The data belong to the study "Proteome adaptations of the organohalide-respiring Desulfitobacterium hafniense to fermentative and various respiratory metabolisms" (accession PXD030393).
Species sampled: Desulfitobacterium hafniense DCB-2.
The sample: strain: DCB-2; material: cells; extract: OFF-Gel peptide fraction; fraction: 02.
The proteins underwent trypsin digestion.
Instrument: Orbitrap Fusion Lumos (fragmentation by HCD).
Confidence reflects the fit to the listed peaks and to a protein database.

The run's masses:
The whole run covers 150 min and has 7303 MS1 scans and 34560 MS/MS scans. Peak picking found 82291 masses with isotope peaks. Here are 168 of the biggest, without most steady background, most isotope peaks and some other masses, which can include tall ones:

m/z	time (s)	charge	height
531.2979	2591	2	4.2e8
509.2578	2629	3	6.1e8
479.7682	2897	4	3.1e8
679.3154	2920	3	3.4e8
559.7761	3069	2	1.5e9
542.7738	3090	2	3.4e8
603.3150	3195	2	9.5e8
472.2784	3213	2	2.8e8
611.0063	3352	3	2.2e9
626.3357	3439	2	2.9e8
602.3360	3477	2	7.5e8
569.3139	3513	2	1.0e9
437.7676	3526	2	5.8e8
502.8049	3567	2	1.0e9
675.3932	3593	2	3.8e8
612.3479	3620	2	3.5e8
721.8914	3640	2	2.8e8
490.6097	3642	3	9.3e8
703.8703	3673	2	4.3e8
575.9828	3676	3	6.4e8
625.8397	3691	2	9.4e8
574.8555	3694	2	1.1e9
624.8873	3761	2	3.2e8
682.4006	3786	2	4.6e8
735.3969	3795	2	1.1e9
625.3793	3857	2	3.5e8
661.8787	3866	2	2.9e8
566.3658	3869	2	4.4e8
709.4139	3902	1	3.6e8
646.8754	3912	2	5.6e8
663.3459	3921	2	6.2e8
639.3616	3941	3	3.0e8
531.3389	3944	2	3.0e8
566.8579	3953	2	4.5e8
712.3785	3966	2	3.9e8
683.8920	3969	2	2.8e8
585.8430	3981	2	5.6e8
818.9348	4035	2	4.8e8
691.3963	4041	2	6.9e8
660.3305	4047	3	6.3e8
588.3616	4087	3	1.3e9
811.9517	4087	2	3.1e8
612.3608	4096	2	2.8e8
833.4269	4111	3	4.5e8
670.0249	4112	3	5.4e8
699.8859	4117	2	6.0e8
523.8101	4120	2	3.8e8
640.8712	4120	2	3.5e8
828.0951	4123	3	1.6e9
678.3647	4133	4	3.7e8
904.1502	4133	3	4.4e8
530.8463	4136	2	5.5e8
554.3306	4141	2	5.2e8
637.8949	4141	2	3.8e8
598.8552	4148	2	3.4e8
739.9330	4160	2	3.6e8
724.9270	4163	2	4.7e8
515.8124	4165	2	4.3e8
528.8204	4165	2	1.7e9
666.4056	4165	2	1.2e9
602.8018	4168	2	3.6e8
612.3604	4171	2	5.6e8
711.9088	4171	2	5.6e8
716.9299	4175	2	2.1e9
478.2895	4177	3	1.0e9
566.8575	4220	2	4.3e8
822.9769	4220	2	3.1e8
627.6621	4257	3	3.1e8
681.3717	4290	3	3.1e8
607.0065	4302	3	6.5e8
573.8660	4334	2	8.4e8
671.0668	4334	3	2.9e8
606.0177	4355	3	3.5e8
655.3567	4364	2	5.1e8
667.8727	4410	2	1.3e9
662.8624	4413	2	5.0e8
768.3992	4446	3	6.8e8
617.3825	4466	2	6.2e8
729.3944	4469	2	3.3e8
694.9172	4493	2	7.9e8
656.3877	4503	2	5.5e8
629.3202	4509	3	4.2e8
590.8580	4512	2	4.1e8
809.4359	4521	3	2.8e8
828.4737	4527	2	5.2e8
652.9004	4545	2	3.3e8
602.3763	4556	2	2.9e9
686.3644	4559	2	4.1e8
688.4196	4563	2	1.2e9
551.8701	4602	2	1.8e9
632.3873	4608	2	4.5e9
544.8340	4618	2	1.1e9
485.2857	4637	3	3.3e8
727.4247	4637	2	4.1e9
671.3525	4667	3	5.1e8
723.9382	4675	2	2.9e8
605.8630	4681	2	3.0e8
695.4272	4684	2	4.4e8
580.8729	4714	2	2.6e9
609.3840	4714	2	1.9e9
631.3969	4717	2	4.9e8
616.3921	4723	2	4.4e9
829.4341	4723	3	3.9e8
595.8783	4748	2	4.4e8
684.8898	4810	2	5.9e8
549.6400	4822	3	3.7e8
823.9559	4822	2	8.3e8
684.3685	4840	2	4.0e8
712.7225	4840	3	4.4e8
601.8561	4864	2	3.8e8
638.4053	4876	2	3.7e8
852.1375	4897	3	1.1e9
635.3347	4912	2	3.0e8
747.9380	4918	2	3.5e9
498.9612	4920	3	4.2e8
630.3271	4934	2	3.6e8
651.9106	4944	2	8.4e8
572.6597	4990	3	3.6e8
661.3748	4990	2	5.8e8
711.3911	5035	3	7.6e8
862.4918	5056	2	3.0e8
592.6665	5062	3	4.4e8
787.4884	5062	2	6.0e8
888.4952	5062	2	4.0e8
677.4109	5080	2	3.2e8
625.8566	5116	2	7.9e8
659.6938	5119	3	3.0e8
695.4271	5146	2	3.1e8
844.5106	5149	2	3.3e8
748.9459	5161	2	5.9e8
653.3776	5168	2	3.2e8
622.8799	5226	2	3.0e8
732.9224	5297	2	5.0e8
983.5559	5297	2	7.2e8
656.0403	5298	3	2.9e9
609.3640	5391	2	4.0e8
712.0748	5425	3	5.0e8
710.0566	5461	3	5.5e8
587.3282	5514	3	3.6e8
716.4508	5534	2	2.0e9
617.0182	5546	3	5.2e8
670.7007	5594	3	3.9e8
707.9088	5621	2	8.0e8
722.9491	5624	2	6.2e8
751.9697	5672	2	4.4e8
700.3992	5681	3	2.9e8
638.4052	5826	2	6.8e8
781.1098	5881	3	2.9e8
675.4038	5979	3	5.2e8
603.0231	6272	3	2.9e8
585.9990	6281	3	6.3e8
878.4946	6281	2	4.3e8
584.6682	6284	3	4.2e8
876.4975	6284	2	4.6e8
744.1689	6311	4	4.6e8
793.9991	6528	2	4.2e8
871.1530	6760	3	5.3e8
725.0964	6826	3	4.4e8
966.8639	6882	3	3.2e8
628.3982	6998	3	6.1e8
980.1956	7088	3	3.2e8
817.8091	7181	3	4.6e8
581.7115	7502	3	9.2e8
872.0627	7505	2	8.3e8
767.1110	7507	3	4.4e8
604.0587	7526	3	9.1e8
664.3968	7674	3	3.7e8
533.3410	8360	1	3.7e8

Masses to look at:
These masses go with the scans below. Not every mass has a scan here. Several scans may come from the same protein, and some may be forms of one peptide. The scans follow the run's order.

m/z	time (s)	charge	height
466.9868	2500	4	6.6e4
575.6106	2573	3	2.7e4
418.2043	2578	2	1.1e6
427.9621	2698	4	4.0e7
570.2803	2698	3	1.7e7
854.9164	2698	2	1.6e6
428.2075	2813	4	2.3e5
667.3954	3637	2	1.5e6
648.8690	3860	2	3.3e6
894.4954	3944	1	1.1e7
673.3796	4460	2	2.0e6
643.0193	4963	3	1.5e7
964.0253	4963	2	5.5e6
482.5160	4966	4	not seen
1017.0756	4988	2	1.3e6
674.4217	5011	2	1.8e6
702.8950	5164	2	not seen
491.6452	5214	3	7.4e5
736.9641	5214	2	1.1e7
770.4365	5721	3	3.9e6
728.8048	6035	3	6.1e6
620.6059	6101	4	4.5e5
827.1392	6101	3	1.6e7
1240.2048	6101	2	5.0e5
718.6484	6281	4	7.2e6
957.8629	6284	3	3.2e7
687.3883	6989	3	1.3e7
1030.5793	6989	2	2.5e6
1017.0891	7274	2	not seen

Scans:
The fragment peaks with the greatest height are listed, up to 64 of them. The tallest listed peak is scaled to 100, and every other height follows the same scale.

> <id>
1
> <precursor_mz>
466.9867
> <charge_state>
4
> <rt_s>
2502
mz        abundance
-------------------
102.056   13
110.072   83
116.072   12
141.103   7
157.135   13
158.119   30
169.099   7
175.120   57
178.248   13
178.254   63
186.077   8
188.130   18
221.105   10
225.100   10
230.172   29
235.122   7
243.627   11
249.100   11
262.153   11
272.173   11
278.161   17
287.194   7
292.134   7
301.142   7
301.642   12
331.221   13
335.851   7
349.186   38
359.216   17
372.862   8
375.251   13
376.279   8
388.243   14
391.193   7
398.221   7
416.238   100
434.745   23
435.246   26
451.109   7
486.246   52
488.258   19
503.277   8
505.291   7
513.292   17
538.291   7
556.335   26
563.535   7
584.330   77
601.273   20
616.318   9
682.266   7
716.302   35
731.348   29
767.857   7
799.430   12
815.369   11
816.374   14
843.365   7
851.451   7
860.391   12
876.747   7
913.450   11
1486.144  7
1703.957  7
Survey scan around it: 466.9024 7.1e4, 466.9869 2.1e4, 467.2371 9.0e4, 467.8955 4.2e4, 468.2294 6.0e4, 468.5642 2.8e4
Candidate peptides: {"[TMT6plex]-EEQDEHALESHRR": "99%"}
Source protein: Acetyl-CoA acetyltransferase (Dhaf_3545, B8FQA2)
Interpreted peaks: 102.06 immonium E | 110.07 immonium H | 175.12 y1 | 230.17 cleaved tag | 278.16 y4++ | 331.22 y2 | 335.85 y8+++ | 359.22 b1 | 434.75 y7++ | 488.26 b2 | 503.28 y8++ | 538.29 y4-NH3 | 616.32 b3 | 731.35 b4 | 767.86 b11++ | 843.37 b5-NH3 | 851.45 y7-NH3 | 860.39 b5

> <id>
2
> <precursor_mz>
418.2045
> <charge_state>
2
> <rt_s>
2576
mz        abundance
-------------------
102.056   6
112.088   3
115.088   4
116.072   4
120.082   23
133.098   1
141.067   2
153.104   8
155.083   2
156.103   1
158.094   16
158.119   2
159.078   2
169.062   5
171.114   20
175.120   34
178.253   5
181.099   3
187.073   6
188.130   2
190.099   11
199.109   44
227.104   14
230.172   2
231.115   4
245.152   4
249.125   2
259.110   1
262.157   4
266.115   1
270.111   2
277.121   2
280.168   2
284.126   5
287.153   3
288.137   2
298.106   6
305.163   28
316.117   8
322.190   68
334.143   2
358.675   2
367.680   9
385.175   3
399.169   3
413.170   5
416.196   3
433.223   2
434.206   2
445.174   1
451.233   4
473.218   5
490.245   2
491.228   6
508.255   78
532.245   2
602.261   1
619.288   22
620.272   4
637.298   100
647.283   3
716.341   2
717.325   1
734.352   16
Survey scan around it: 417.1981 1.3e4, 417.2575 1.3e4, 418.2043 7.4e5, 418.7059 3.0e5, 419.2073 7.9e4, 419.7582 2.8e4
Candidate peptides: {"TPEGEFR": "99%"}
Source protein: Putative septation protein SpoVG (spoVG, B8FY54)
Interpreted peaks: 102.06 immonium E | 112.09 immonium R-NH3 | 120.08 immonium F | 158.09 y1-NH3 | 159.08 internal EG-CO | 169.06 internal EG-H2O | 171.11 a2 | 175.12 y1 | 181.10 b2-H2O | 187.07 internal EG | 199.11 b2 | 227.10 internal PE | 249.13 internal EF-CO | 259.11 internal EF-H2O | 266.12 internal PEG-H2O | 277.12 internal EF | 284.13 internal PEG | 298.11 internal EGE-H2O | 305.16 y2-NH3 | 316.12 internal EGE | 322.19 y2 | 334.14 internal GEF | 358.68 y6-H2O++ | 367.68 y6++ | 385.18 b4 | 413.17 internal PEGE | 433.22 y3-H2O | 434.21 y3-NH3 | 451.23 y3 | 490.25 y4-H2O | 491.23 y4-NH3 | 508.26 y4 | 619.29 y5-H2O | 620.27 y5-NH3 | 637.30 y5 | 716.34 y6-H2O | 717.33 y6-NH3 | 734.35 y6

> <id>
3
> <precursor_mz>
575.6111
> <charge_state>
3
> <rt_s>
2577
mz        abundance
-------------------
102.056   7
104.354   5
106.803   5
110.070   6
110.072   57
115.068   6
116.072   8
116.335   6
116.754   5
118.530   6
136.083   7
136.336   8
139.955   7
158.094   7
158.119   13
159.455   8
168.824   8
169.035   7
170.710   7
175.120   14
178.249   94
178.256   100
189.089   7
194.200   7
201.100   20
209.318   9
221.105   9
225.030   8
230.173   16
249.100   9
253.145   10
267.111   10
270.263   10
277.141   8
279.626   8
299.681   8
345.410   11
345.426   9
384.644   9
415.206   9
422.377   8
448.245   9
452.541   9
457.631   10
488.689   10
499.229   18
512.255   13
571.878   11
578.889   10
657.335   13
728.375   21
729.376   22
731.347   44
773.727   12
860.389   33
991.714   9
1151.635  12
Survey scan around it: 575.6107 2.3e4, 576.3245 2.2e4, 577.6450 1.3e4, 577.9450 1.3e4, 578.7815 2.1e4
Against scan 1, the neutral mass is about 140.11 Da lighter. Shared peaks include that scan's b4, b5 and y1.
Candidate peptides: {"[TMT6plex]-EEQDEHALESH[Oxidation]R": "75%"}
Source protein: Acetyl-CoA acetyltransferase (Dhaf_3545, B8FQA2), if the peptide is right
Interpreted peaks: 102.06 immonium E | 110.07 immonium H | 158.09 y1-NH3 | 175.12 y1 | 230.17 cleaved tag | 415.21 y3 | 499.23 b6++ | 657.34 y5 | 728.38 y6 | 731.35 b4 | 860.39 b5

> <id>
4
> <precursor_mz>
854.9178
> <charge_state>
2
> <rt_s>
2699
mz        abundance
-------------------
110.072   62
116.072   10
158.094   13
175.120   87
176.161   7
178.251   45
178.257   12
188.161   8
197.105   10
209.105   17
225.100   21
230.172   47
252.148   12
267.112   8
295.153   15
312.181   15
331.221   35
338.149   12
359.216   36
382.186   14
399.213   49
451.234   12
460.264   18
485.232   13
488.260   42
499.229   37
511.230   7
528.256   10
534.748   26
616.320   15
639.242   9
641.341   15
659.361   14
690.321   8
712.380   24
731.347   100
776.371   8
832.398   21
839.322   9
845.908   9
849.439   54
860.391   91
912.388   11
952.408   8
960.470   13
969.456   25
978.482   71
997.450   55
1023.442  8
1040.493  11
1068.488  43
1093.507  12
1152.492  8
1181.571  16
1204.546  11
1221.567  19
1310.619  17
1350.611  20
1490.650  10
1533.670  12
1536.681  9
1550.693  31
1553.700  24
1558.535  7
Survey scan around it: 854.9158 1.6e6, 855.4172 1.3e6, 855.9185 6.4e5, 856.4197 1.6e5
Against scan 1, this peptide measures about 156.10 Da lighter. Recurring here: that scan's b1, b2, b3, b4, b5 and y1.
Candidate peptides: {"[TMT6plex]-EEQDEHALESHR": "99%"}
Source protein: Acetyl-CoA acetyltransferase (Dhaf_3545, B8FQA2)
Interpreted peaks: 110.07 immonium H | 158.09 y1-NH3 | 175.12 y1 | 197.11 internal SH-CO | 209.11 internal HA | 225.10 internal SH | 230.17 cleaved tag | 267.11 internal EH | 295.15 y2-NH3 | 312.18 y2 | 331.22 a1 | 338.15 internal EHA | 359.22 b1 | 382.19 y3-NH3 | 399.21 y3 | 451.23 internal EHAL | 460.26 a2 | 488.26 b2 | 499.23 b6++ | 511.23 y4-NH3 | 528.26 y4 | 534.75 b7++ | 616.32 b3 | 641.34 y5 | 690.32 b10-H2O++ | 712.38 y6 | 731.35 b4 | 832.40 a5 | 845.91 precursor-H2O++ | 849.44 y7 | 860.39 b5 | 960.47 y8-H2O | 969.46 a6 | 978.48 y8 | 997.45 b6 | 1040.49 a7 | 1068.49 b7 | 1093.51 y9 | 1181.57 b8 | 1204.55 y10-NH3 | 1221.57 y10 | 1310.62 b9 | 1350.61 y11

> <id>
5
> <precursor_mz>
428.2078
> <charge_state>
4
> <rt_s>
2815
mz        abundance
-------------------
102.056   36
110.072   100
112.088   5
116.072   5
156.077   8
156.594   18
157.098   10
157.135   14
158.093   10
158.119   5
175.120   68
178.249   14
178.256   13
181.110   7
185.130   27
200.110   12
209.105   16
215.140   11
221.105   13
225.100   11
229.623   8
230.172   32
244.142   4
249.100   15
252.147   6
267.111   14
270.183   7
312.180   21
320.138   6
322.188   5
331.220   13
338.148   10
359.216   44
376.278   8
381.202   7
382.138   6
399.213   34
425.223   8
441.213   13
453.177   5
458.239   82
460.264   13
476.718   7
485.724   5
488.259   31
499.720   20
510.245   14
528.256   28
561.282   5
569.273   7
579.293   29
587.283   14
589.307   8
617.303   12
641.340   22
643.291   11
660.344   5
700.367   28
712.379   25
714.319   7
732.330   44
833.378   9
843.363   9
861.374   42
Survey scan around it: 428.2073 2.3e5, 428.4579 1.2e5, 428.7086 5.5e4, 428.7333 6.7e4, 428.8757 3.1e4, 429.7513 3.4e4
Against scan 4, this peptide measures about 0.98 Da heavier. The peaks in common include that scan's b1, b2, y1, y2, y3, y4, y5 and y6. Shifted by that mass, divided by the ion's charge: scan 4's b3 to 617.30, b4 to 732.33, b5 to 861.37, b6++ to 499.72.
Candidate peptides: {"[TMT6plex]-EEQ[Deamidated]DEHALESHR": "99%"}
Source protein: Acetyl-CoA acetyltransferase (Dhaf_3545, B8FQA2)
Interpreted peaks: 102.06 immonium E | 110.07 immonium H | 112.09 immonium R-NH3 | 156.59 y2++ | 157.14 internal AL-CO | 158.09 y1-NH3 | 175.12 y1 | 181.11 internal HA-CO | 185.13 internal AL | 200.11 y3++ | 209.11 internal HA | 225.10 internal SH | 230.17 cleaved tag | 249.10 internal EH-H2O | 267.11 internal EH | 312.18 y2 | 320.14 internal EHA-H2O | 322.19 internal HAL | 331.22 a1 | 338.15 internal EHA | 359.22 b1 | 381.20 y3-H2O | 382.14 internal DEH | 399.21 y3 | 425.22 y7++ | 453.18 internal DEHA | 460.26 a2 | 488.26 b2 | 499.72 b6++ | 510.25 y4-H2O | 528.26 y4 | 589.31 a3 | 617.30 b3 | 641.34 y5 | 712.38 y6 | 714.32 b4-H2O | 732.33 b4 | 833.38 a5 | 843.36 b5-H2O | 861.37 b5

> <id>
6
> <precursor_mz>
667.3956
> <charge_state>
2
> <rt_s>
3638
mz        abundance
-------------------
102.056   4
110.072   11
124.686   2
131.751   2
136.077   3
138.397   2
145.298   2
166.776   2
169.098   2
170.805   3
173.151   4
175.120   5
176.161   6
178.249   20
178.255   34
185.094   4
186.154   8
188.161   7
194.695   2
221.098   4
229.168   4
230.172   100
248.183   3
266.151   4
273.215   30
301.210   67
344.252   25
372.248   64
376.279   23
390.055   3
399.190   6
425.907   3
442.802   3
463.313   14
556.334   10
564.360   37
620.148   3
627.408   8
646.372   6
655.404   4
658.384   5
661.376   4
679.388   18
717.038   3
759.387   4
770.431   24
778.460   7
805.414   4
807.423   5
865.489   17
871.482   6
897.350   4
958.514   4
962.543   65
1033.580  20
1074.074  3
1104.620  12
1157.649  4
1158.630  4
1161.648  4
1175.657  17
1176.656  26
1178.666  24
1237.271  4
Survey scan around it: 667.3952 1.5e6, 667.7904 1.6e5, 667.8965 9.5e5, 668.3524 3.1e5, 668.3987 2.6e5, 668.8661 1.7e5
Candidate peptides: {"[TMT6plex]-AADIEAASK[TMT6plex]": "75%"}
Source protein: Prokaryotic membrane lipoprotein lipid attachment site profile (Dhaf_2969, B8FYR9), if the peptide is right
Interpreted peaks: 102.06 immonium E | 230.17 cleaved tag | 273.22 a1 | 301.21 b1 | 344.25 a2 | 372.25 b2 | 376.28 y1 | 463.31 y2 | 658.38 precursor-H2O++ | 871.48 b7 | 958.51 b8 | 962.54 y7 | 1033.58 y8

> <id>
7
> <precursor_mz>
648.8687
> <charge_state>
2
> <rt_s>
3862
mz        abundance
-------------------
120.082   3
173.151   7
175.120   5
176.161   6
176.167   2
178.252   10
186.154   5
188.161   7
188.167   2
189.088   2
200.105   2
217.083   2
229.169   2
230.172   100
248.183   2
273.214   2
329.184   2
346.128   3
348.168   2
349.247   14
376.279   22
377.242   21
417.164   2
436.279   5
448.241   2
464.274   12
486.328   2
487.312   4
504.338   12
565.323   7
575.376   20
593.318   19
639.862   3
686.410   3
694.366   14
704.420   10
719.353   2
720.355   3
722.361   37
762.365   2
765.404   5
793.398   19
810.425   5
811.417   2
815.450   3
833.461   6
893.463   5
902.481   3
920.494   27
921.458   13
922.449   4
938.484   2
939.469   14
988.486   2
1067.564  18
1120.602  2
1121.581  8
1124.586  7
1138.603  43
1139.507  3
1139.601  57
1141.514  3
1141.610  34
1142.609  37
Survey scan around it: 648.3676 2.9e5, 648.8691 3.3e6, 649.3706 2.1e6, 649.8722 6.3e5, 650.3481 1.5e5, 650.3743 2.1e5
Candidate peptides: {"[TMT6plex]-FSEEAQK[TMT6plex]": "99%"}
Source protein: Na/Pi-cotransporter II-related protein (Dhaf_0173, B8FZF8)
Interpreted peaks: 120.08 immonium F | 230.17 cleaved tag | 346.13 internal SEE | 349.25 a1 | 376.28 y1 | 377.24 b1 | 417.16 internal SEEA | 436.28 a2 | 464.27 b2 | 486.33 y2-H2O | 487.31 y2-NH3 | 504.34 y2 | 565.32 a3 | 575.38 y3 | 593.32 b3 | 639.86 precursor-H2O++ | 686.41 y4-H2O | 694.37 a4 | 704.42 y4 | 722.36 b4 | 765.40 a5 | 793.40 b5 | 815.45 y5-H2O | 833.46 y5 | 893.46 a6 | 902.48 y6-H2O | 920.49 y6 | 921.46 b6

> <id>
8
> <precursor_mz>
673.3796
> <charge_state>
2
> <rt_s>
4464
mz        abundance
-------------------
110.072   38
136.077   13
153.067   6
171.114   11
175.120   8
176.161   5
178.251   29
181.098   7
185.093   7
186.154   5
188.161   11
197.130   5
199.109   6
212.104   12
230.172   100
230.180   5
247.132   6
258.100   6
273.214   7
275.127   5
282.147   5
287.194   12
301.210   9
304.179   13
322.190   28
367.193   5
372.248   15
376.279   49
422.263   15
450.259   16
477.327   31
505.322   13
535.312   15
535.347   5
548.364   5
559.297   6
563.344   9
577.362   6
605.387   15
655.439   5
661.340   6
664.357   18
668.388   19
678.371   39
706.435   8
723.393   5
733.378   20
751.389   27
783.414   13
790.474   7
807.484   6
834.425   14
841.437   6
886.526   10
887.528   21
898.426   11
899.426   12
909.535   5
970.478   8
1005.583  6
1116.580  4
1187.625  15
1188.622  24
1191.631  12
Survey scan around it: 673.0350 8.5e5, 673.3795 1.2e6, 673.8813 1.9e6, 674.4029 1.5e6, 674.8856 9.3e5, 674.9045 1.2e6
Candidate peptides: {"[TMT6plex]-GYIDYEK[TMT6plex]": "99%"}
Source protein: Type I phosphodiesterase/nucleotide pyrophosphatase (Dhaf_4867, B8G0C6)
Interpreted peaks: 136.08 immonium Y | 230.17 cleaved tag | 287.19 b1 | 376.28 y1 | 422.26 a2 | 450.26 b2 | 505.32 y2 | 535.35 a3 | 563.34 b3 | 668.39 y3 | 678.37 b4 | 783.41 y4 | 841.44 b5 | 970.48 b6

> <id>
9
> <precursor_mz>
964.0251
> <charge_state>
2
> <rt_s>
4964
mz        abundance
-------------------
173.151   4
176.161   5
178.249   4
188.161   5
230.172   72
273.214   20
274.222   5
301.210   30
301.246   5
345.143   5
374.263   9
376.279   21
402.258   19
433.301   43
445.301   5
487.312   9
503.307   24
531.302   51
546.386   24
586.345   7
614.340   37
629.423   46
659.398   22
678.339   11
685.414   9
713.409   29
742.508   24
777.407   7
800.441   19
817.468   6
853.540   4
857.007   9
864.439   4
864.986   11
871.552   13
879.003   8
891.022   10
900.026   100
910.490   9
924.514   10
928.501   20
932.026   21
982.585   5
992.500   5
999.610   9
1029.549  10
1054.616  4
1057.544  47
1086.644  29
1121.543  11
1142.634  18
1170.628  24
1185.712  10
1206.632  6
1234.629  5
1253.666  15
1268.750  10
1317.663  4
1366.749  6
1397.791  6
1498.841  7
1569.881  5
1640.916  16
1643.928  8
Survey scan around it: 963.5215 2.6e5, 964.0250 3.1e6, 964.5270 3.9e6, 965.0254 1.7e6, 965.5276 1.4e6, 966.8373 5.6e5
Candidate peptides: {"[TMT6plex]-ATEM[Oxidation]VSQEIM[Oxidation]LGK[TMT6plex]": "99%"}
Source protein: Acetyl-CoA acetyltransferase (Dhaf_3545, B8FQA2)
Interpreted peaks: 230.17 cleaved tag | 273.21 a1 | 301.21 b1 | 345.14 internal SQE | 374.26 a2 | 376.28 y1 | 402.26 b2 | 433.30 y2 | 503.31 a3 | 531.30 b3 | 546.39 y3 | 614.34 b4-CH4SO | 629.42 y4-CH4SO | 678.34 b4 | 713.41 b5-CH4SO | 742.51 y5-CH4SO | 777.41 b5 | 800.44 b6-CH4SO | 864.44 b6 | 871.55 y6-CH4SO | 928.50 b7-CH4SO | 932.03 precursor-CH4SO++ | 992.50 b7 | 999.61 y7-CH4SO | 1057.54 b8-CH4SO | 1086.64 y8-CH4SO | 1121.54 b8 | 1170.63 b9-CH4SO | 1185.71 y9-CH4SO | 1206.63 a9 | 1234.63 b9 | 1317.66 b10-CH4SO

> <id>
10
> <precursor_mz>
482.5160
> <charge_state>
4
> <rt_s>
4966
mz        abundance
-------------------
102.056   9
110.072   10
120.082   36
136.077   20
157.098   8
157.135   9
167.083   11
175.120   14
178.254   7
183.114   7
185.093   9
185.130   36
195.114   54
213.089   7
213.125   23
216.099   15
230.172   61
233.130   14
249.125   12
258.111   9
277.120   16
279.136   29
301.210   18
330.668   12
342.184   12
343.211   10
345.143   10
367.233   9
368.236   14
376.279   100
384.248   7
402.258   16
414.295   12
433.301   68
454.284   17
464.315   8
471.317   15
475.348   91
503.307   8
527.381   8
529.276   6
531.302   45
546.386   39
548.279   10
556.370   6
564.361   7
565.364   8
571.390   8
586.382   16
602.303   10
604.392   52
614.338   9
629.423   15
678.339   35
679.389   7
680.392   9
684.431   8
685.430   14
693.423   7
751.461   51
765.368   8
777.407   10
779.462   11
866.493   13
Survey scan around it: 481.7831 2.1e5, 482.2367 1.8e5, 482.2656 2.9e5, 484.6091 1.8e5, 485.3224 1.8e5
The same neutral mass as scan 9, at another charge and at about the same time. The peaks in common include scan 9's b1, b2, b3, b4, b5, y1, y2 and y3.
Candidate peptides: {"[TMT6plex]-ATEM[Oxidation]VSQEIM[Oxidation]LGK[TMT6plex]": "99%"}
Source protein: Acetyl-CoA acetyltransferase (Dhaf_3545, B8FQA2)
Interpreted peaks: 102.06 immonium E | 230.17 cleaved tag | 301.21 b1 | 345.14 internal SQE | 376.28 y1 | 384.25 b2-H2O | 402.26 b2 | 433.30 y2 | 503.31 a3 | 531.30 b3 | 546.39 y3 | 614.34 b4-CH4SO | 629.42 y4-CH4SO | 678.34 b4 | 693.42 y4 | 777.41 b5

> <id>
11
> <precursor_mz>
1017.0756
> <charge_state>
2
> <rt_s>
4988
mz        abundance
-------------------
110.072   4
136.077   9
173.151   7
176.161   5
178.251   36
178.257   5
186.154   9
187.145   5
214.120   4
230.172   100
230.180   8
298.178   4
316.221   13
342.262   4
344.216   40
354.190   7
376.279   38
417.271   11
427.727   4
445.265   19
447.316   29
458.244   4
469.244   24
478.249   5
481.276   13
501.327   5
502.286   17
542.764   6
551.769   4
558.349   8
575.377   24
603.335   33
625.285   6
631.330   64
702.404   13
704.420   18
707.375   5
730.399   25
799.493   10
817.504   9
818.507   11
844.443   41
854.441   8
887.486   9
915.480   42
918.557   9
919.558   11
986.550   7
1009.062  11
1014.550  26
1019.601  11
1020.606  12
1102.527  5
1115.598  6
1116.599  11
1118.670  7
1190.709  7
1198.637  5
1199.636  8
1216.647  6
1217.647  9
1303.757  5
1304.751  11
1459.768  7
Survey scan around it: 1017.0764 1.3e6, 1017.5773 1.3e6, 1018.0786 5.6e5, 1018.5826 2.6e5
Candidate peptides: {"[TMT6plex]-NTGEVNAVTTIEQAK[TMT6plex]": "99%"}
Source protein: ABC transporter substrate-binding protein (Dhaf_1947, B8FR72)
Interpreted peaks: 214.12 internal VN | 230.17 cleaved tag | 316.22 a1 | 344.22 b1 | 376.28 y1 | 417.27 a2 | 445.27 b2 | 447.32 y2 | 502.29 b3 | 558.35 y3-NH3 | 575.38 y3 | 603.34 a4 | 631.33 b4 | 702.40 a5 | 704.42 y4 | 730.40 b5 | 799.49 y5-H2O | 817.50 y5 | 844.44 b6 | 887.49 a7 | 915.48 b7 | 918.56 y6 | 986.55 a8 | 1014.55 b8 | 1019.60 y7 | 1020.61 y7 isotope | 1115.60 b9 | 1118.67 y8 | 1198.64 b10-H2O | 1199.64 b10-H2O isotope | 1216.65 b10 | 1217.65 b10 isotope | 1303.76 y10

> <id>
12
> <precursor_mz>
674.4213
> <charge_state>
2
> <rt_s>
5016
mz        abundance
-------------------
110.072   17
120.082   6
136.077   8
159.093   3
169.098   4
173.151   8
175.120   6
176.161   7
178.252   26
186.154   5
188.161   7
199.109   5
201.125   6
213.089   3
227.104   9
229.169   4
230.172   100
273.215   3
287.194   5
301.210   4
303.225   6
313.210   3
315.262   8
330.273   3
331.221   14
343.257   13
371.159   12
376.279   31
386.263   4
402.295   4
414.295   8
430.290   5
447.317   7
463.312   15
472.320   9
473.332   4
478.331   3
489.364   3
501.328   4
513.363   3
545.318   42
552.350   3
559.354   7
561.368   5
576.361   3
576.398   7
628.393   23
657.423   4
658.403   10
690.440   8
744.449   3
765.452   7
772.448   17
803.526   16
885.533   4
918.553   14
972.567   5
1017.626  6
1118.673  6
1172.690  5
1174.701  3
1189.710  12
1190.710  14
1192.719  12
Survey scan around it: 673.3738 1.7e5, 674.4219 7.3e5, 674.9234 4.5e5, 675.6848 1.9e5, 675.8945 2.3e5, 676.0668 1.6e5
Candidate peptides: {"[TMT6plex]-TVDINLSK[TMT6plex]": "99%"}
Source protein: Prokaryotic membrane lipoprotein lipid attachment site profile (Dhaf_2969, B8FYR9)
Interpreted peaks: 230.17 cleaved tag | 303.23 a1 | 331.22 b1 | 376.28 y1 | 402.30 a2 | 430.29 b2 | 463.31 y2 | 545.32 b3 | 576.40 y3 | 658.40 b4 | 690.44 y4 | 744.45 a5 | 772.45 b5 | 803.53 y5 | 885.53 b6 | 918.55 y6 | 972.57 b7 | 1017.63 y7

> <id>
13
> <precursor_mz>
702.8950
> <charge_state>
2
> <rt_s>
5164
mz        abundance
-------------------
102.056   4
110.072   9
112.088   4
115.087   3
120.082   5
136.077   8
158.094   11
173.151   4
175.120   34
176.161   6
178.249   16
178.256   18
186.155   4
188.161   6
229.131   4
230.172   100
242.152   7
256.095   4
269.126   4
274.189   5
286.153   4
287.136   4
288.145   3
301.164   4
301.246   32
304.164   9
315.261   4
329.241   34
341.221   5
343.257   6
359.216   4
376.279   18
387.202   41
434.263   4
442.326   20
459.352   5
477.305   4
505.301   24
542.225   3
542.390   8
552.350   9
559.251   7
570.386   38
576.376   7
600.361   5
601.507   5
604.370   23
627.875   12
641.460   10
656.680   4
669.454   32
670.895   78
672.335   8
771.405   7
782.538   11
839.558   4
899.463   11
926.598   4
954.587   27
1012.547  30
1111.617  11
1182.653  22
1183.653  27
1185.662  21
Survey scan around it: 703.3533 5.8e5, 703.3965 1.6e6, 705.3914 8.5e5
Candidate peptides: {"[TMT6plex]-VLQVIGDM[Oxidation]ER": "99%"}
Source protein: Na/Pi-cotransporter II-related protein (Dhaf_0173, B8FZF8)
Interpreted peaks: 102.06 immonium E | 112.09 immonium R-NH3 | 158.09 y1-NH3 | 175.12 y1 | 230.17 cleaved tag | 286.15 y2-H2O | 287.14 y2-NH3 | 301.25 a1 | 304.16 y2 | 329.24 b1 | 341.22 internal LQV | 387.20 y3-CH4SO | 442.33 b2 | 542.39 a3 | 559.25 y5-CH4SO | 570.39 b3 | 641.46 a4 | 669.45 b4 | 670.90 precursor-CH4SO++ | 672.34 y6-CH4SO | 771.41 y7-CH4SO | 782.54 b5 | 839.56 b6 | 899.46 y8-CH4SO | 926.60 a7 | 954.59 b7 | 1012.55 y9-CH4SO

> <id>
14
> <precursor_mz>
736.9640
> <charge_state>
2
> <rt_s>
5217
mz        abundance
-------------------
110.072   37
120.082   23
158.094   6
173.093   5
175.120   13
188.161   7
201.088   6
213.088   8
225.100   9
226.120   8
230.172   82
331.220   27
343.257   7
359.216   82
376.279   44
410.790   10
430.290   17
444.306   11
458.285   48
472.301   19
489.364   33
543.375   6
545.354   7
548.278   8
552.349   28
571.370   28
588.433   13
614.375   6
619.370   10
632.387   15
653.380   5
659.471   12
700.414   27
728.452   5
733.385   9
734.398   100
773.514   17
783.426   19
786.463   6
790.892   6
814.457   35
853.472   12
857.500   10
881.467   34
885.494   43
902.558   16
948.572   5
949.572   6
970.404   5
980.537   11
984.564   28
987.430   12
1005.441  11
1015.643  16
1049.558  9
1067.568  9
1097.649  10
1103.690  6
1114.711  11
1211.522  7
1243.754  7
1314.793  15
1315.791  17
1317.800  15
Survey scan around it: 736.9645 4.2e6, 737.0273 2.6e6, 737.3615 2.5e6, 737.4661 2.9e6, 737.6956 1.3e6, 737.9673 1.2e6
Candidate peptides: {"[TMT6plex]-EVIQ[Deamidated]NAVLK[TMT6plex]": "99%"}
Source protein: Putative septation protein SpoVG (spoVG, B8FY54)
Interpreted peaks: 230.17 cleaved tag | 331.22 a1 | 359.22 b1 | 376.28 y1 | 430.29 a2 | 458.29 b2 | 489.36 y2 | 543.38 a3 | 571.37 b3 | 588.43 y3 | 659.47 y4 | 700.41 b4 | 728.45 precursor-NH3++ | 773.51 y5 | 786.46 a5 | 814.46 b5 | 857.50 a6 | 885.49 b6 | 902.56 y6 | 984.56 b7 | 1015.64 y7 | 1097.65 b8 | 1114.71 y8

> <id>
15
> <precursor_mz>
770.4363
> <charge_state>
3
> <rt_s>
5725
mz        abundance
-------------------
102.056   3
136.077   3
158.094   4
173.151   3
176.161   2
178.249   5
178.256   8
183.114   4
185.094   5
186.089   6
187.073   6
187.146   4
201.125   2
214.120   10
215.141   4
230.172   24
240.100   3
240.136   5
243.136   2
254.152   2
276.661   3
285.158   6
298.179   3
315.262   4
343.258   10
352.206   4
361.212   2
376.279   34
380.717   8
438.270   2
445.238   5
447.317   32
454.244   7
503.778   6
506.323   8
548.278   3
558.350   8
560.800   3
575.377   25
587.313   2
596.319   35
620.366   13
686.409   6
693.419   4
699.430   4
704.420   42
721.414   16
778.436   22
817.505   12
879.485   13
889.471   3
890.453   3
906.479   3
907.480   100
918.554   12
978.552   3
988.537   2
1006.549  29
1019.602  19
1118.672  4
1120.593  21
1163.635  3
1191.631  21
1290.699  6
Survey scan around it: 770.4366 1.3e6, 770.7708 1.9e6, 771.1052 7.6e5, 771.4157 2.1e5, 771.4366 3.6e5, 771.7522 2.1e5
Relative to scan 11, the neutral mass is about 276.15 Da heavier. Shared peaks include scan 11's y1, y2, y3, y4, y5, y6, y7 and y8. Moved by the same mass: that scan's b1 to 620.37 (b3 here), b2 to 721.41 (b4 here), b3 to 778.44 (b5 here), b4 to 907.48 (b6 here), b5 to 1006.55 (b7 here).
Candidate peptides: {"[TMT6plex]-IYNTGEVNAVTTIEQAK[TMT6plex]": "99%"}
Source protein: ABC transporter substrate-binding protein (Dhaf_1947, B8FR72)
Interpreted peaks: 102.06 immonium E | 136.08 immonium Y | 158.09 internal NA-CO | 183.11 internal VT-H2O | 186.09 internal NA | 187.07 internal GE | 187.15 internal TI-CO | 201.13 internal VT | 214.12 internal VN | 215.14 internal TI | 230.17 cleaved tag | 243.14 internal IE | 285.16 internal VNA | 315.26 a1 | 343.26 b1 | 376.28 y1 | 447.32 y2 | 506.32 b2 | 558.35 y3-NH3 | 575.38 y3 | 620.37 b3 | 686.41 y4-H2O | 693.42 a4 | 704.42 y4 | 721.41 b4 | 778.44 b5 | 817.51 y5 | 879.49 a6 | 889.47 b6-H2O | 890.45 b6-NH3 | 907.48 b6 | 918.55 y6 | 978.55 a7 | 988.54 b7-H2O | 1006.55 b7 | 1019.60 y7 | 1118.67 y8 | 1120.59 b8 | 1163.64 a9 | 1191.63 b9 | 1290.70 b10

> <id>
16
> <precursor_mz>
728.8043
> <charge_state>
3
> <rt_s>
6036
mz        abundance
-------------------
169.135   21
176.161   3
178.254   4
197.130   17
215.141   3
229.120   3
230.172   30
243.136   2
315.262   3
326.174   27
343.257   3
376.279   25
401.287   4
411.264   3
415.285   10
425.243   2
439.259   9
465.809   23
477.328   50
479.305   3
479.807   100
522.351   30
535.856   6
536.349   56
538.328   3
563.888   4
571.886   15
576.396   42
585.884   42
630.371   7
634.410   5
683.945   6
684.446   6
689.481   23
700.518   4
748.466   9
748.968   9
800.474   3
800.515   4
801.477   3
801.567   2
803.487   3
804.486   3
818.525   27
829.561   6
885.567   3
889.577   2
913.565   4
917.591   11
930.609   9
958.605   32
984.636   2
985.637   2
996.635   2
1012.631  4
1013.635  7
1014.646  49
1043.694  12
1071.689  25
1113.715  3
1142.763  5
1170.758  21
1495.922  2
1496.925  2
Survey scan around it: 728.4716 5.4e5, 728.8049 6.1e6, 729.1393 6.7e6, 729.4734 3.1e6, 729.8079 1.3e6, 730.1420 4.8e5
Candidate peptides: {"[TMT6plex]-LK[TMT6plex]EEIVPVEIVTK[TMT6plex]": "99%"}
Source protein: Acetyl-CoA acetyltransferase (Dhaf_3545, B8FQA2)
Interpreted peaks: 169.14 internal VP-CO | 197.13 internal VP | 215.14 internal EI-CO | 229.12 internal VE | 230.17 cleaved tag | 243.14 internal EI | 315.26 a1 | 326.17 internal PVE | 343.26 b1 | 376.28 y1 | 415.29 b3++ | 425.24 internal VPVE | 439.26 internal EIVP | 477.33 y2 | 479.81 b4++ | 536.35 b5++ | 538.33 internal PVEIV | 576.40 y3 | 585.88 b6++ | 634.41 b7++ | 683.95 b8++ | 684.45 b8++ isotope | 689.48 y4 | 700.52 b2 | 748.47 b9++ | 748.97 b9++ isotope | 800.52 y5-H2O | 801.57 a3 | 818.53 y5 | 829.56 b3 | 917.59 y6 | 930.61 a4 | 958.61 b4 | 996.64 y7-H2O | 1014.65 y7 | 1043.69 a5 | 1071.69 b5 | 1113.72 y8 | 1142.76 a6 | 1170.76 b6 | 1495.92 b9 | 1496.93 b9 isotope

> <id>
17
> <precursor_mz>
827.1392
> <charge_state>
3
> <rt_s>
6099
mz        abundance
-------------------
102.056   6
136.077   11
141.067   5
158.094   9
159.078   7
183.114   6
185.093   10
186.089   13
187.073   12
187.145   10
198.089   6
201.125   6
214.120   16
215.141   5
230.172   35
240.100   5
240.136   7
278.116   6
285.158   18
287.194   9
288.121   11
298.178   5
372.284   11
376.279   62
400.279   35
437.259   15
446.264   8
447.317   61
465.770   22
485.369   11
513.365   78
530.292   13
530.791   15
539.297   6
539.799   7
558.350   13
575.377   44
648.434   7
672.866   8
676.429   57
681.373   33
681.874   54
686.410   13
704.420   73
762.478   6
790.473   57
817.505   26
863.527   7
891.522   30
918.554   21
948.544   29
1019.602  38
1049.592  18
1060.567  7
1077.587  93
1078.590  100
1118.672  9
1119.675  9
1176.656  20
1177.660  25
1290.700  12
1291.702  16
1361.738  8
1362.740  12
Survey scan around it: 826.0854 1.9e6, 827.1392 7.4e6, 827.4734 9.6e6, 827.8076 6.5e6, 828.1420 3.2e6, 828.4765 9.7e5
Relative to scan 15, this peptide measures about 170.11 Da heavier. Recurring here: that scan's y1, y2, y3, y4, y5, y6, y7 and y8. Moved by the same mass: that scan's b1 to 513.37 (b3 here), b2 to 676.43 (b4 here), b3 to 790.47 (b5 here), b4 to 891.52 (b6 here), b5 to 948.54 (b7 here).
Candidate peptides: {"[TMT6plex]-GLIYNTGEVNAVTTIEQAK[TMT6plex]": "99%"}
Source protein: ABC transporter substrate-binding protein (Dhaf_1947, B8FR72)
Interpreted peaks: 102.06 immonium E | 136.08 immonium Y | 141.07 internal TG-H2O | 158.09 internal NA-CO | 159.08 internal TG | 183.11 internal VT-H2O | 186.09 internal NA | 187.07 internal GE | 187.15 internal TI-CO | 201.13 internal VT | 214.12 internal VN | 215.14 internal TI | 230.17 cleaved tag | 278.12 internal YN | 285.16 internal VNA | 287.19 b1 | 288.12 internal TGE | 372.28 a2 | 376.28 y1 | 400.28 b2 | 447.32 y2 | 485.37 a3 | 513.37 b3 | 558.35 y3-NH3 | 575.38 y3 | 648.43 a4 | 676.43 b4 | 686.41 y4-H2O | 704.42 y4 | 762.48 a5 | 790.47 b5 | 817.51 y5 | 863.53 a6 | 891.52 b6 | 918.55 y6 | 948.54 b7 | 1019.60 y7 | 1049.59 a8 | 1060.57 b8-NH3 | 1077.59 b8 | 1078.59 b8 isotope | 1118.67 y8 | 1119.68 y8 isotope | 1176.66 b9 | 1177.66 b9 isotope | 1290.70 b10 | 1291.70 b10 isotope | 1361.74 b11 | 1362.74 b11 isotope

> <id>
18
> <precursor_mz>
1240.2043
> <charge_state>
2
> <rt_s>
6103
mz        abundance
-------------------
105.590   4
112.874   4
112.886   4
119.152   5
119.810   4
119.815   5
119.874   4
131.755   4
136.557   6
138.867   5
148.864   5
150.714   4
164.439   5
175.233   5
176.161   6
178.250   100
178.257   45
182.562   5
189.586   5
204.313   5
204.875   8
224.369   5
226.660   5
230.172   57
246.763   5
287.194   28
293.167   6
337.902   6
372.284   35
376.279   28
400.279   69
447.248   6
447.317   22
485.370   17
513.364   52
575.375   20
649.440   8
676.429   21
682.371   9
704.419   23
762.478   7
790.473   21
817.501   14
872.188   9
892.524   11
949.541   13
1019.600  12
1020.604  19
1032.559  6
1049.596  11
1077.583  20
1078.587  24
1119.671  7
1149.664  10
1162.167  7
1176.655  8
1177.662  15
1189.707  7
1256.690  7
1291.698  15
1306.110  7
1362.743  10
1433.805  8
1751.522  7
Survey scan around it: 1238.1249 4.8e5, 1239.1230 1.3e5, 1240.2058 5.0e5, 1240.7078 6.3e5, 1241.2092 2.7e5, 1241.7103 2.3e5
Same neutral mass as scan 17, in a different charge state and at about the same time. The peaks in common include scan 17's b8, b9, y1, y2, y3, y4, y5 and y7.
Candidate peptides: {"[TMT6plex]-GLIYNTGEVNAVTTIEQAK[TMT6plex]": "99%"}
Source protein: ABC transporter substrate-binding protein (Dhaf_1947, B8FR72)
Interpreted peaks: 230.17 cleaved tag | 287.19 b1 | 372.28 a2 | 376.28 y1 | 400.28 b2 | 447.32 y2 | 485.37 a3 | 513.36 b3 | 575.38 y3 | 676.43 b4 | 704.42 y4 | 762.48 a5 | 790.47 b5 | 817.50 y5 | 1019.60 y7 | 1049.60 a8 | 1077.58 b8 | 1078.59 b8 isotope | 1176.66 b9 | 1189.71 y9

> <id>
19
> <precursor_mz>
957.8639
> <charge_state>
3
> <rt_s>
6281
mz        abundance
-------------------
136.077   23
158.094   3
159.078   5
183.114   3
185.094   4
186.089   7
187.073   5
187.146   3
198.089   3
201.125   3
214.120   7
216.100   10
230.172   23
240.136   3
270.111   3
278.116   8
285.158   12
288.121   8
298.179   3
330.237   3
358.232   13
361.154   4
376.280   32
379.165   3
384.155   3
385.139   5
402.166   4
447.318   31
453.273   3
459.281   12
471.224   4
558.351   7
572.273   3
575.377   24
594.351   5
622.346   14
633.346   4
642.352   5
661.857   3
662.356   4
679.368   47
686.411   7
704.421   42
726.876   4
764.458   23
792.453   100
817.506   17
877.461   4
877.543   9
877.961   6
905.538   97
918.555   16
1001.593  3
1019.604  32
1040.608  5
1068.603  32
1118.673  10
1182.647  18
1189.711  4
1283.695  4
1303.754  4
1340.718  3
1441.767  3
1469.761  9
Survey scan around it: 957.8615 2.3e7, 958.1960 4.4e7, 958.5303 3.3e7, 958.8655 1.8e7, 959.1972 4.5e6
Compared with scan 17, the neutral mass is about 392.17 Da heavier. Recurring here: scan 17's y1, y2, y3, y4, y5, y6, y7 and y8. Moved by the same mass: scan 17's b1 to 679.37 (b4 here), b2 to 792.45 (b5 here), b3 to 905.54 (b6 here), b4 to 1068.60 (b7 here), b5 to 1182.65 (b8 here).
Candidate peptides: {"[TMT6plex]-QTYGLIYNTGEVNAVTTIEQAK[TMT6plex]": "99%"}
Source protein: ABC transporter substrate-binding protein (Dhaf_1947, B8FR72)
Interpreted peaks: 136.08 immonium Y | 158.09 internal NA-CO | 159.08 internal TG | 183.11 internal VT-H2O | 186.09 internal NA | 187.07 internal GE | 198.09 internal NT-H2O | 201.13 internal VT | 214.12 internal VN | 216.10 internal NT | 230.17 cleaved tag | 270.11 internal TGE-H2O | 278.12 internal YN | 285.16 internal VNA | 288.12 internal TGE | 330.24 a1 | 358.23 b1 | 361.15 internal YNT-H2O | 376.28 y1 | 379.17 internal YNT | 402.17 internal NTGE | 447.32 y2 | 459.28 b2 | 558.35 y3-NH3 | 575.38 y3 | 594.35 a3 | 622.35 b3 | 679.37 b4 | 686.41 y4-H2O | 704.42 y4 | 764.46 a5 | 792.45 b5 | 817.51 y5 | 877.54 a6 | 905.54 b6 | 918.56 y6 | 1001.59 y7-H2O | 1019.60 y7 | 1040.61 a7 | 1068.60 b7 | 1118.67 y8 | 1182.65 b8 | 1189.71 y9 | 1283.70 b9 | 1303.75 y10 | 1340.72 b10 | 1441.77 a11 | 1469.76 b11

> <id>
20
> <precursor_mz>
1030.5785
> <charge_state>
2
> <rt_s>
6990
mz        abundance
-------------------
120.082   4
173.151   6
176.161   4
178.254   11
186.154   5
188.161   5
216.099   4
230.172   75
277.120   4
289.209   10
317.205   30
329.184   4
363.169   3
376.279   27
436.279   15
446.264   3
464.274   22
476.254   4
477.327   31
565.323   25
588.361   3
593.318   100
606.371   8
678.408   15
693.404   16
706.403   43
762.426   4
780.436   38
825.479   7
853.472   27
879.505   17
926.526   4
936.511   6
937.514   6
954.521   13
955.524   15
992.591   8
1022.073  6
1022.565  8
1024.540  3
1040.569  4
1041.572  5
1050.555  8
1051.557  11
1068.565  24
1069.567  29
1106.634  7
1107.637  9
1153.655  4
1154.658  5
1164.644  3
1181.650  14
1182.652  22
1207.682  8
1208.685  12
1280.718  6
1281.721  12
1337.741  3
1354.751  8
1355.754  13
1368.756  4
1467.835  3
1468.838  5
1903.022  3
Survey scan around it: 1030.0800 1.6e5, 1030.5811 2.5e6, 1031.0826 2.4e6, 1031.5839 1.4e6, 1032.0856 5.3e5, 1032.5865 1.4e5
Candidate peptides: {"[TMT6plex]-SFEIFTNLVSSETK[TMT6plex]": "99%"}
Source protein: Prokaryotic membrane lipoprotein lipid attachment site profile (Dhaf_2969, B8FYR9)
Interpreted peaks: 120.08 immonium F | 216.10 internal TN | 230.17 cleaved tag | 277.12 internal FE | 289.21 a1 | 317.21 b1 | 329.18 internal TNL | 363.17 internal FTN | 376.28 y1 | 436.28 a2 | 446.26 b2-H2O | 464.27 b2 | 476.25 internal IFTN | 477.33 y2 | 565.32 a3 | 588.36 y3-H2O | 593.32 b3 | 606.37 y3 | 678.41 a4 | 693.40 y4 | 706.40 b4 | 762.43 y5-H2O | 780.44 y5 | 825.48 a5 | 853.47 b5 | 879.51 y6 | 926.53 a6 | 936.51 b6-H2O | 937.51 b6-H2O isotope | 954.52 b6 | 955.52 b6 isotope | 992.59 y7 | 1022.07 precursor-NH3++ | 1022.57 precursor-NH3++ isotope | 1040.57 a7 | 1041.57 a7 isotope | 1050.56 b7-H2O | 1068.57 b7 | 1069.57 b7 isotope | 1106.63 y8 | 1107.64 y8 isotope | 1153.66 a8 | 1154.66 a8 isotope | 1181.65 b8 | 1207.68 y9 | 1208.69 y9 isotope | 1280.72 b9 | 1354.75 y10 | 1467.84 y11 | 1468.84 y11 isotope

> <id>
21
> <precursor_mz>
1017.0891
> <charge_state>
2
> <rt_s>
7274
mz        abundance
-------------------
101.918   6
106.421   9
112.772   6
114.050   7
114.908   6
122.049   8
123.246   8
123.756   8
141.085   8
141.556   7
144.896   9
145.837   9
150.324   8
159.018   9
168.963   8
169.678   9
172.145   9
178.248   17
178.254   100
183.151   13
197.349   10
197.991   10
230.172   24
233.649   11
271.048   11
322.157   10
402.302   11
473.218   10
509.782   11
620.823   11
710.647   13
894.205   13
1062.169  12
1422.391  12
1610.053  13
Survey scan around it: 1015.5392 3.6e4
Candidate peptides: unknown

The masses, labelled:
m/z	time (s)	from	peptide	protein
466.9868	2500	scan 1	[TMT6plex]-EEQDEHALESHRR	Acetyl-CoA acetyltransferase (B8FQA2)
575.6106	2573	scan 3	[TMT6plex]-EEQDEHALESH[Oxidation]R (uncertain)	Acetyl-CoA acetyltransferase (B8FQA2), if the peptide is right
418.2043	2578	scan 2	TPEGEFR	spoVG
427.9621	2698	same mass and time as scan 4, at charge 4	[TMT6plex]-EEQDEHALESHR	Acetyl-CoA acetyltransferase (B8FQA2)
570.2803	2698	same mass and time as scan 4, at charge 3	[TMT6plex]-EEQDEHALESHR	Acetyl-CoA acetyltransferase (B8FQA2)
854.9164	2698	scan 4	[TMT6plex]-EEQDEHALESHR	Acetyl-CoA acetyltransferase (B8FQA2)
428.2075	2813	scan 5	[TMT6plex]-EEQ[Deamidated]DEHALESHR	Acetyl-CoA acetyltransferase (B8FQA2)
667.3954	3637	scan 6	[TMT6plex]-AADIEAASK[TMT6plex] (uncertain)	Prokaryotic membrane lipoprotein lipid attachment site profile (B8FYR9), if the peptide is right
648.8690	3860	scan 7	[TMT6plex]-FSEEAQK[TMT6plex]	Na/Pi-cotransporter II-related protein (B8FZF8)
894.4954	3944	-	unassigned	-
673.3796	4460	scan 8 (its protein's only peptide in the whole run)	[TMT6plex]-GYIDYEK[TMT6plex]	Type I phosphodiesterase/nucleotide pyrophosphatase (B8G0C6) (rests on one peptide)
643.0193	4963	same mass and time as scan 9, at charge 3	[TMT6plex]-ATEM[Oxidation]VSQEIM[Oxidation]LGK[TMT6plex]	Acetyl-CoA acetyltransferase (B8FQA2)
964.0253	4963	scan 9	[TMT6plex]-ATEM[Oxidation]VSQEIM[Oxidation]LGK[TMT6plex]	Acetyl-CoA acetyltransferase (B8FQA2)
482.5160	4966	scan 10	[TMT6plex]-ATEM[Oxidation]VSQEIM[Oxidation]LGK[TMT6plex]	Acetyl-CoA acetyltransferase (B8FQA2)
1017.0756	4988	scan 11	[TMT6plex]-NTGEVNAVTTIEQAK[TMT6plex]	ABC transporter substrate-binding protein (B8FR72)
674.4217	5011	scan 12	[TMT6plex]-TVDINLSK[TMT6plex]	Prokaryotic membrane lipoprotein lipid attachment site profile (B8FYR9)
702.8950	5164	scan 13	[TMT6plex]-VLQVIGDM[Oxidation]ER	Na/Pi-cotransporter II-related protein (B8FZF8)
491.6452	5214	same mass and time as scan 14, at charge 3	[TMT6plex]-EVIQ[Deamidated]NAVLK[TMT6plex]	spoVG
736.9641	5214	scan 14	[TMT6plex]-EVIQ[Deamidated]NAVLK[TMT6plex]	spoVG
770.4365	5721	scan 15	[TMT6plex]-IYNTGEVNAVTTIEQAK[TMT6plex]	ABC transporter substrate-binding protein (B8FR72)
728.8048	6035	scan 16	[TMT6plex]-LK[TMT6plex]EEIVPVEIVTK[TMT6plex]	Acetyl-CoA acetyltransferase (B8FQA2)
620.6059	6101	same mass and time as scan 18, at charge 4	[TMT6plex]-GLIYNTGEVNAVTTIEQAK[TMT6plex]	ABC transporter substrate-binding protein (B8FR72)
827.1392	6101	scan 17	[TMT6plex]-GLIYNTGEVNAVTTIEQAK[TMT6plex]	ABC transporter substrate-binding protein (B8FR72)
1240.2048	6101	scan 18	[TMT6plex]-GLIYNTGEVNAVTTIEQAK[TMT6plex]	ABC transporter substrate-binding protein (B8FR72)
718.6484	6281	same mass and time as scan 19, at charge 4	[TMT6plex]-QTYGLIYNTGEVNAVTTIEQAK[TMT6plex]	ABC transporter substrate-binding protein (B8FR72)
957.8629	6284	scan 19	[TMT6plex]-QTYGLIYNTGEVNAVTTIEQAK[TMT6plex]	ABC transporter substrate-binding protein (B8FR72)
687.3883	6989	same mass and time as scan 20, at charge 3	[TMT6plex]-SFEIFTNLVSSETK[TMT6plex]	Prokaryotic membrane lipoprotein lipid attachment site profile (B8FYR9)
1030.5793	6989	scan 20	[TMT6plex]-SFEIFTNLVSSETK[TMT6plex]	Prokaryotic membrane lipoprotein lipid attachment site profile (B8FYR9)
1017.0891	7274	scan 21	unassigned	-

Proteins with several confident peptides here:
- Scans 1, 4, 5, 9, 10 and 16: 4 peptides of Acetyl-CoA acetyltransferase (Dhaf_3545, B8FQA2). These scans cover residues 94-106, 173-185 and 195-207 of its 393 residues. Scan 3 may belong here too.
- Scans 2 and 14: 2 peptides of Putative septation protein SpoVG (spoVG, B8FY54). These scans cover residues 52-58 and 70-78 of its 84 residues.
- Scans 7 and 13: 2 peptides of Na/Pi-cotransporter II-related protein (Dhaf_0173, B8FZF8). These scans cover residues 426-435 and 457-463 of its 559 residues.
- Scans 11, 15, 17, 18 and 19: 4 peptides of ABC transporter substrate-binding protein (Dhaf_1947, B8FR72). These scans cover residues 166-187 of its 327 residues.
- Scans 12 and 20: 2 peptides of Prokaryotic membrane lipoprotein lipid attachment site profile (Dhaf_2969, B8FYR9). These scans cover residues 142-155 and 160-167 of its 330 residues. Scan 6 may belong here too.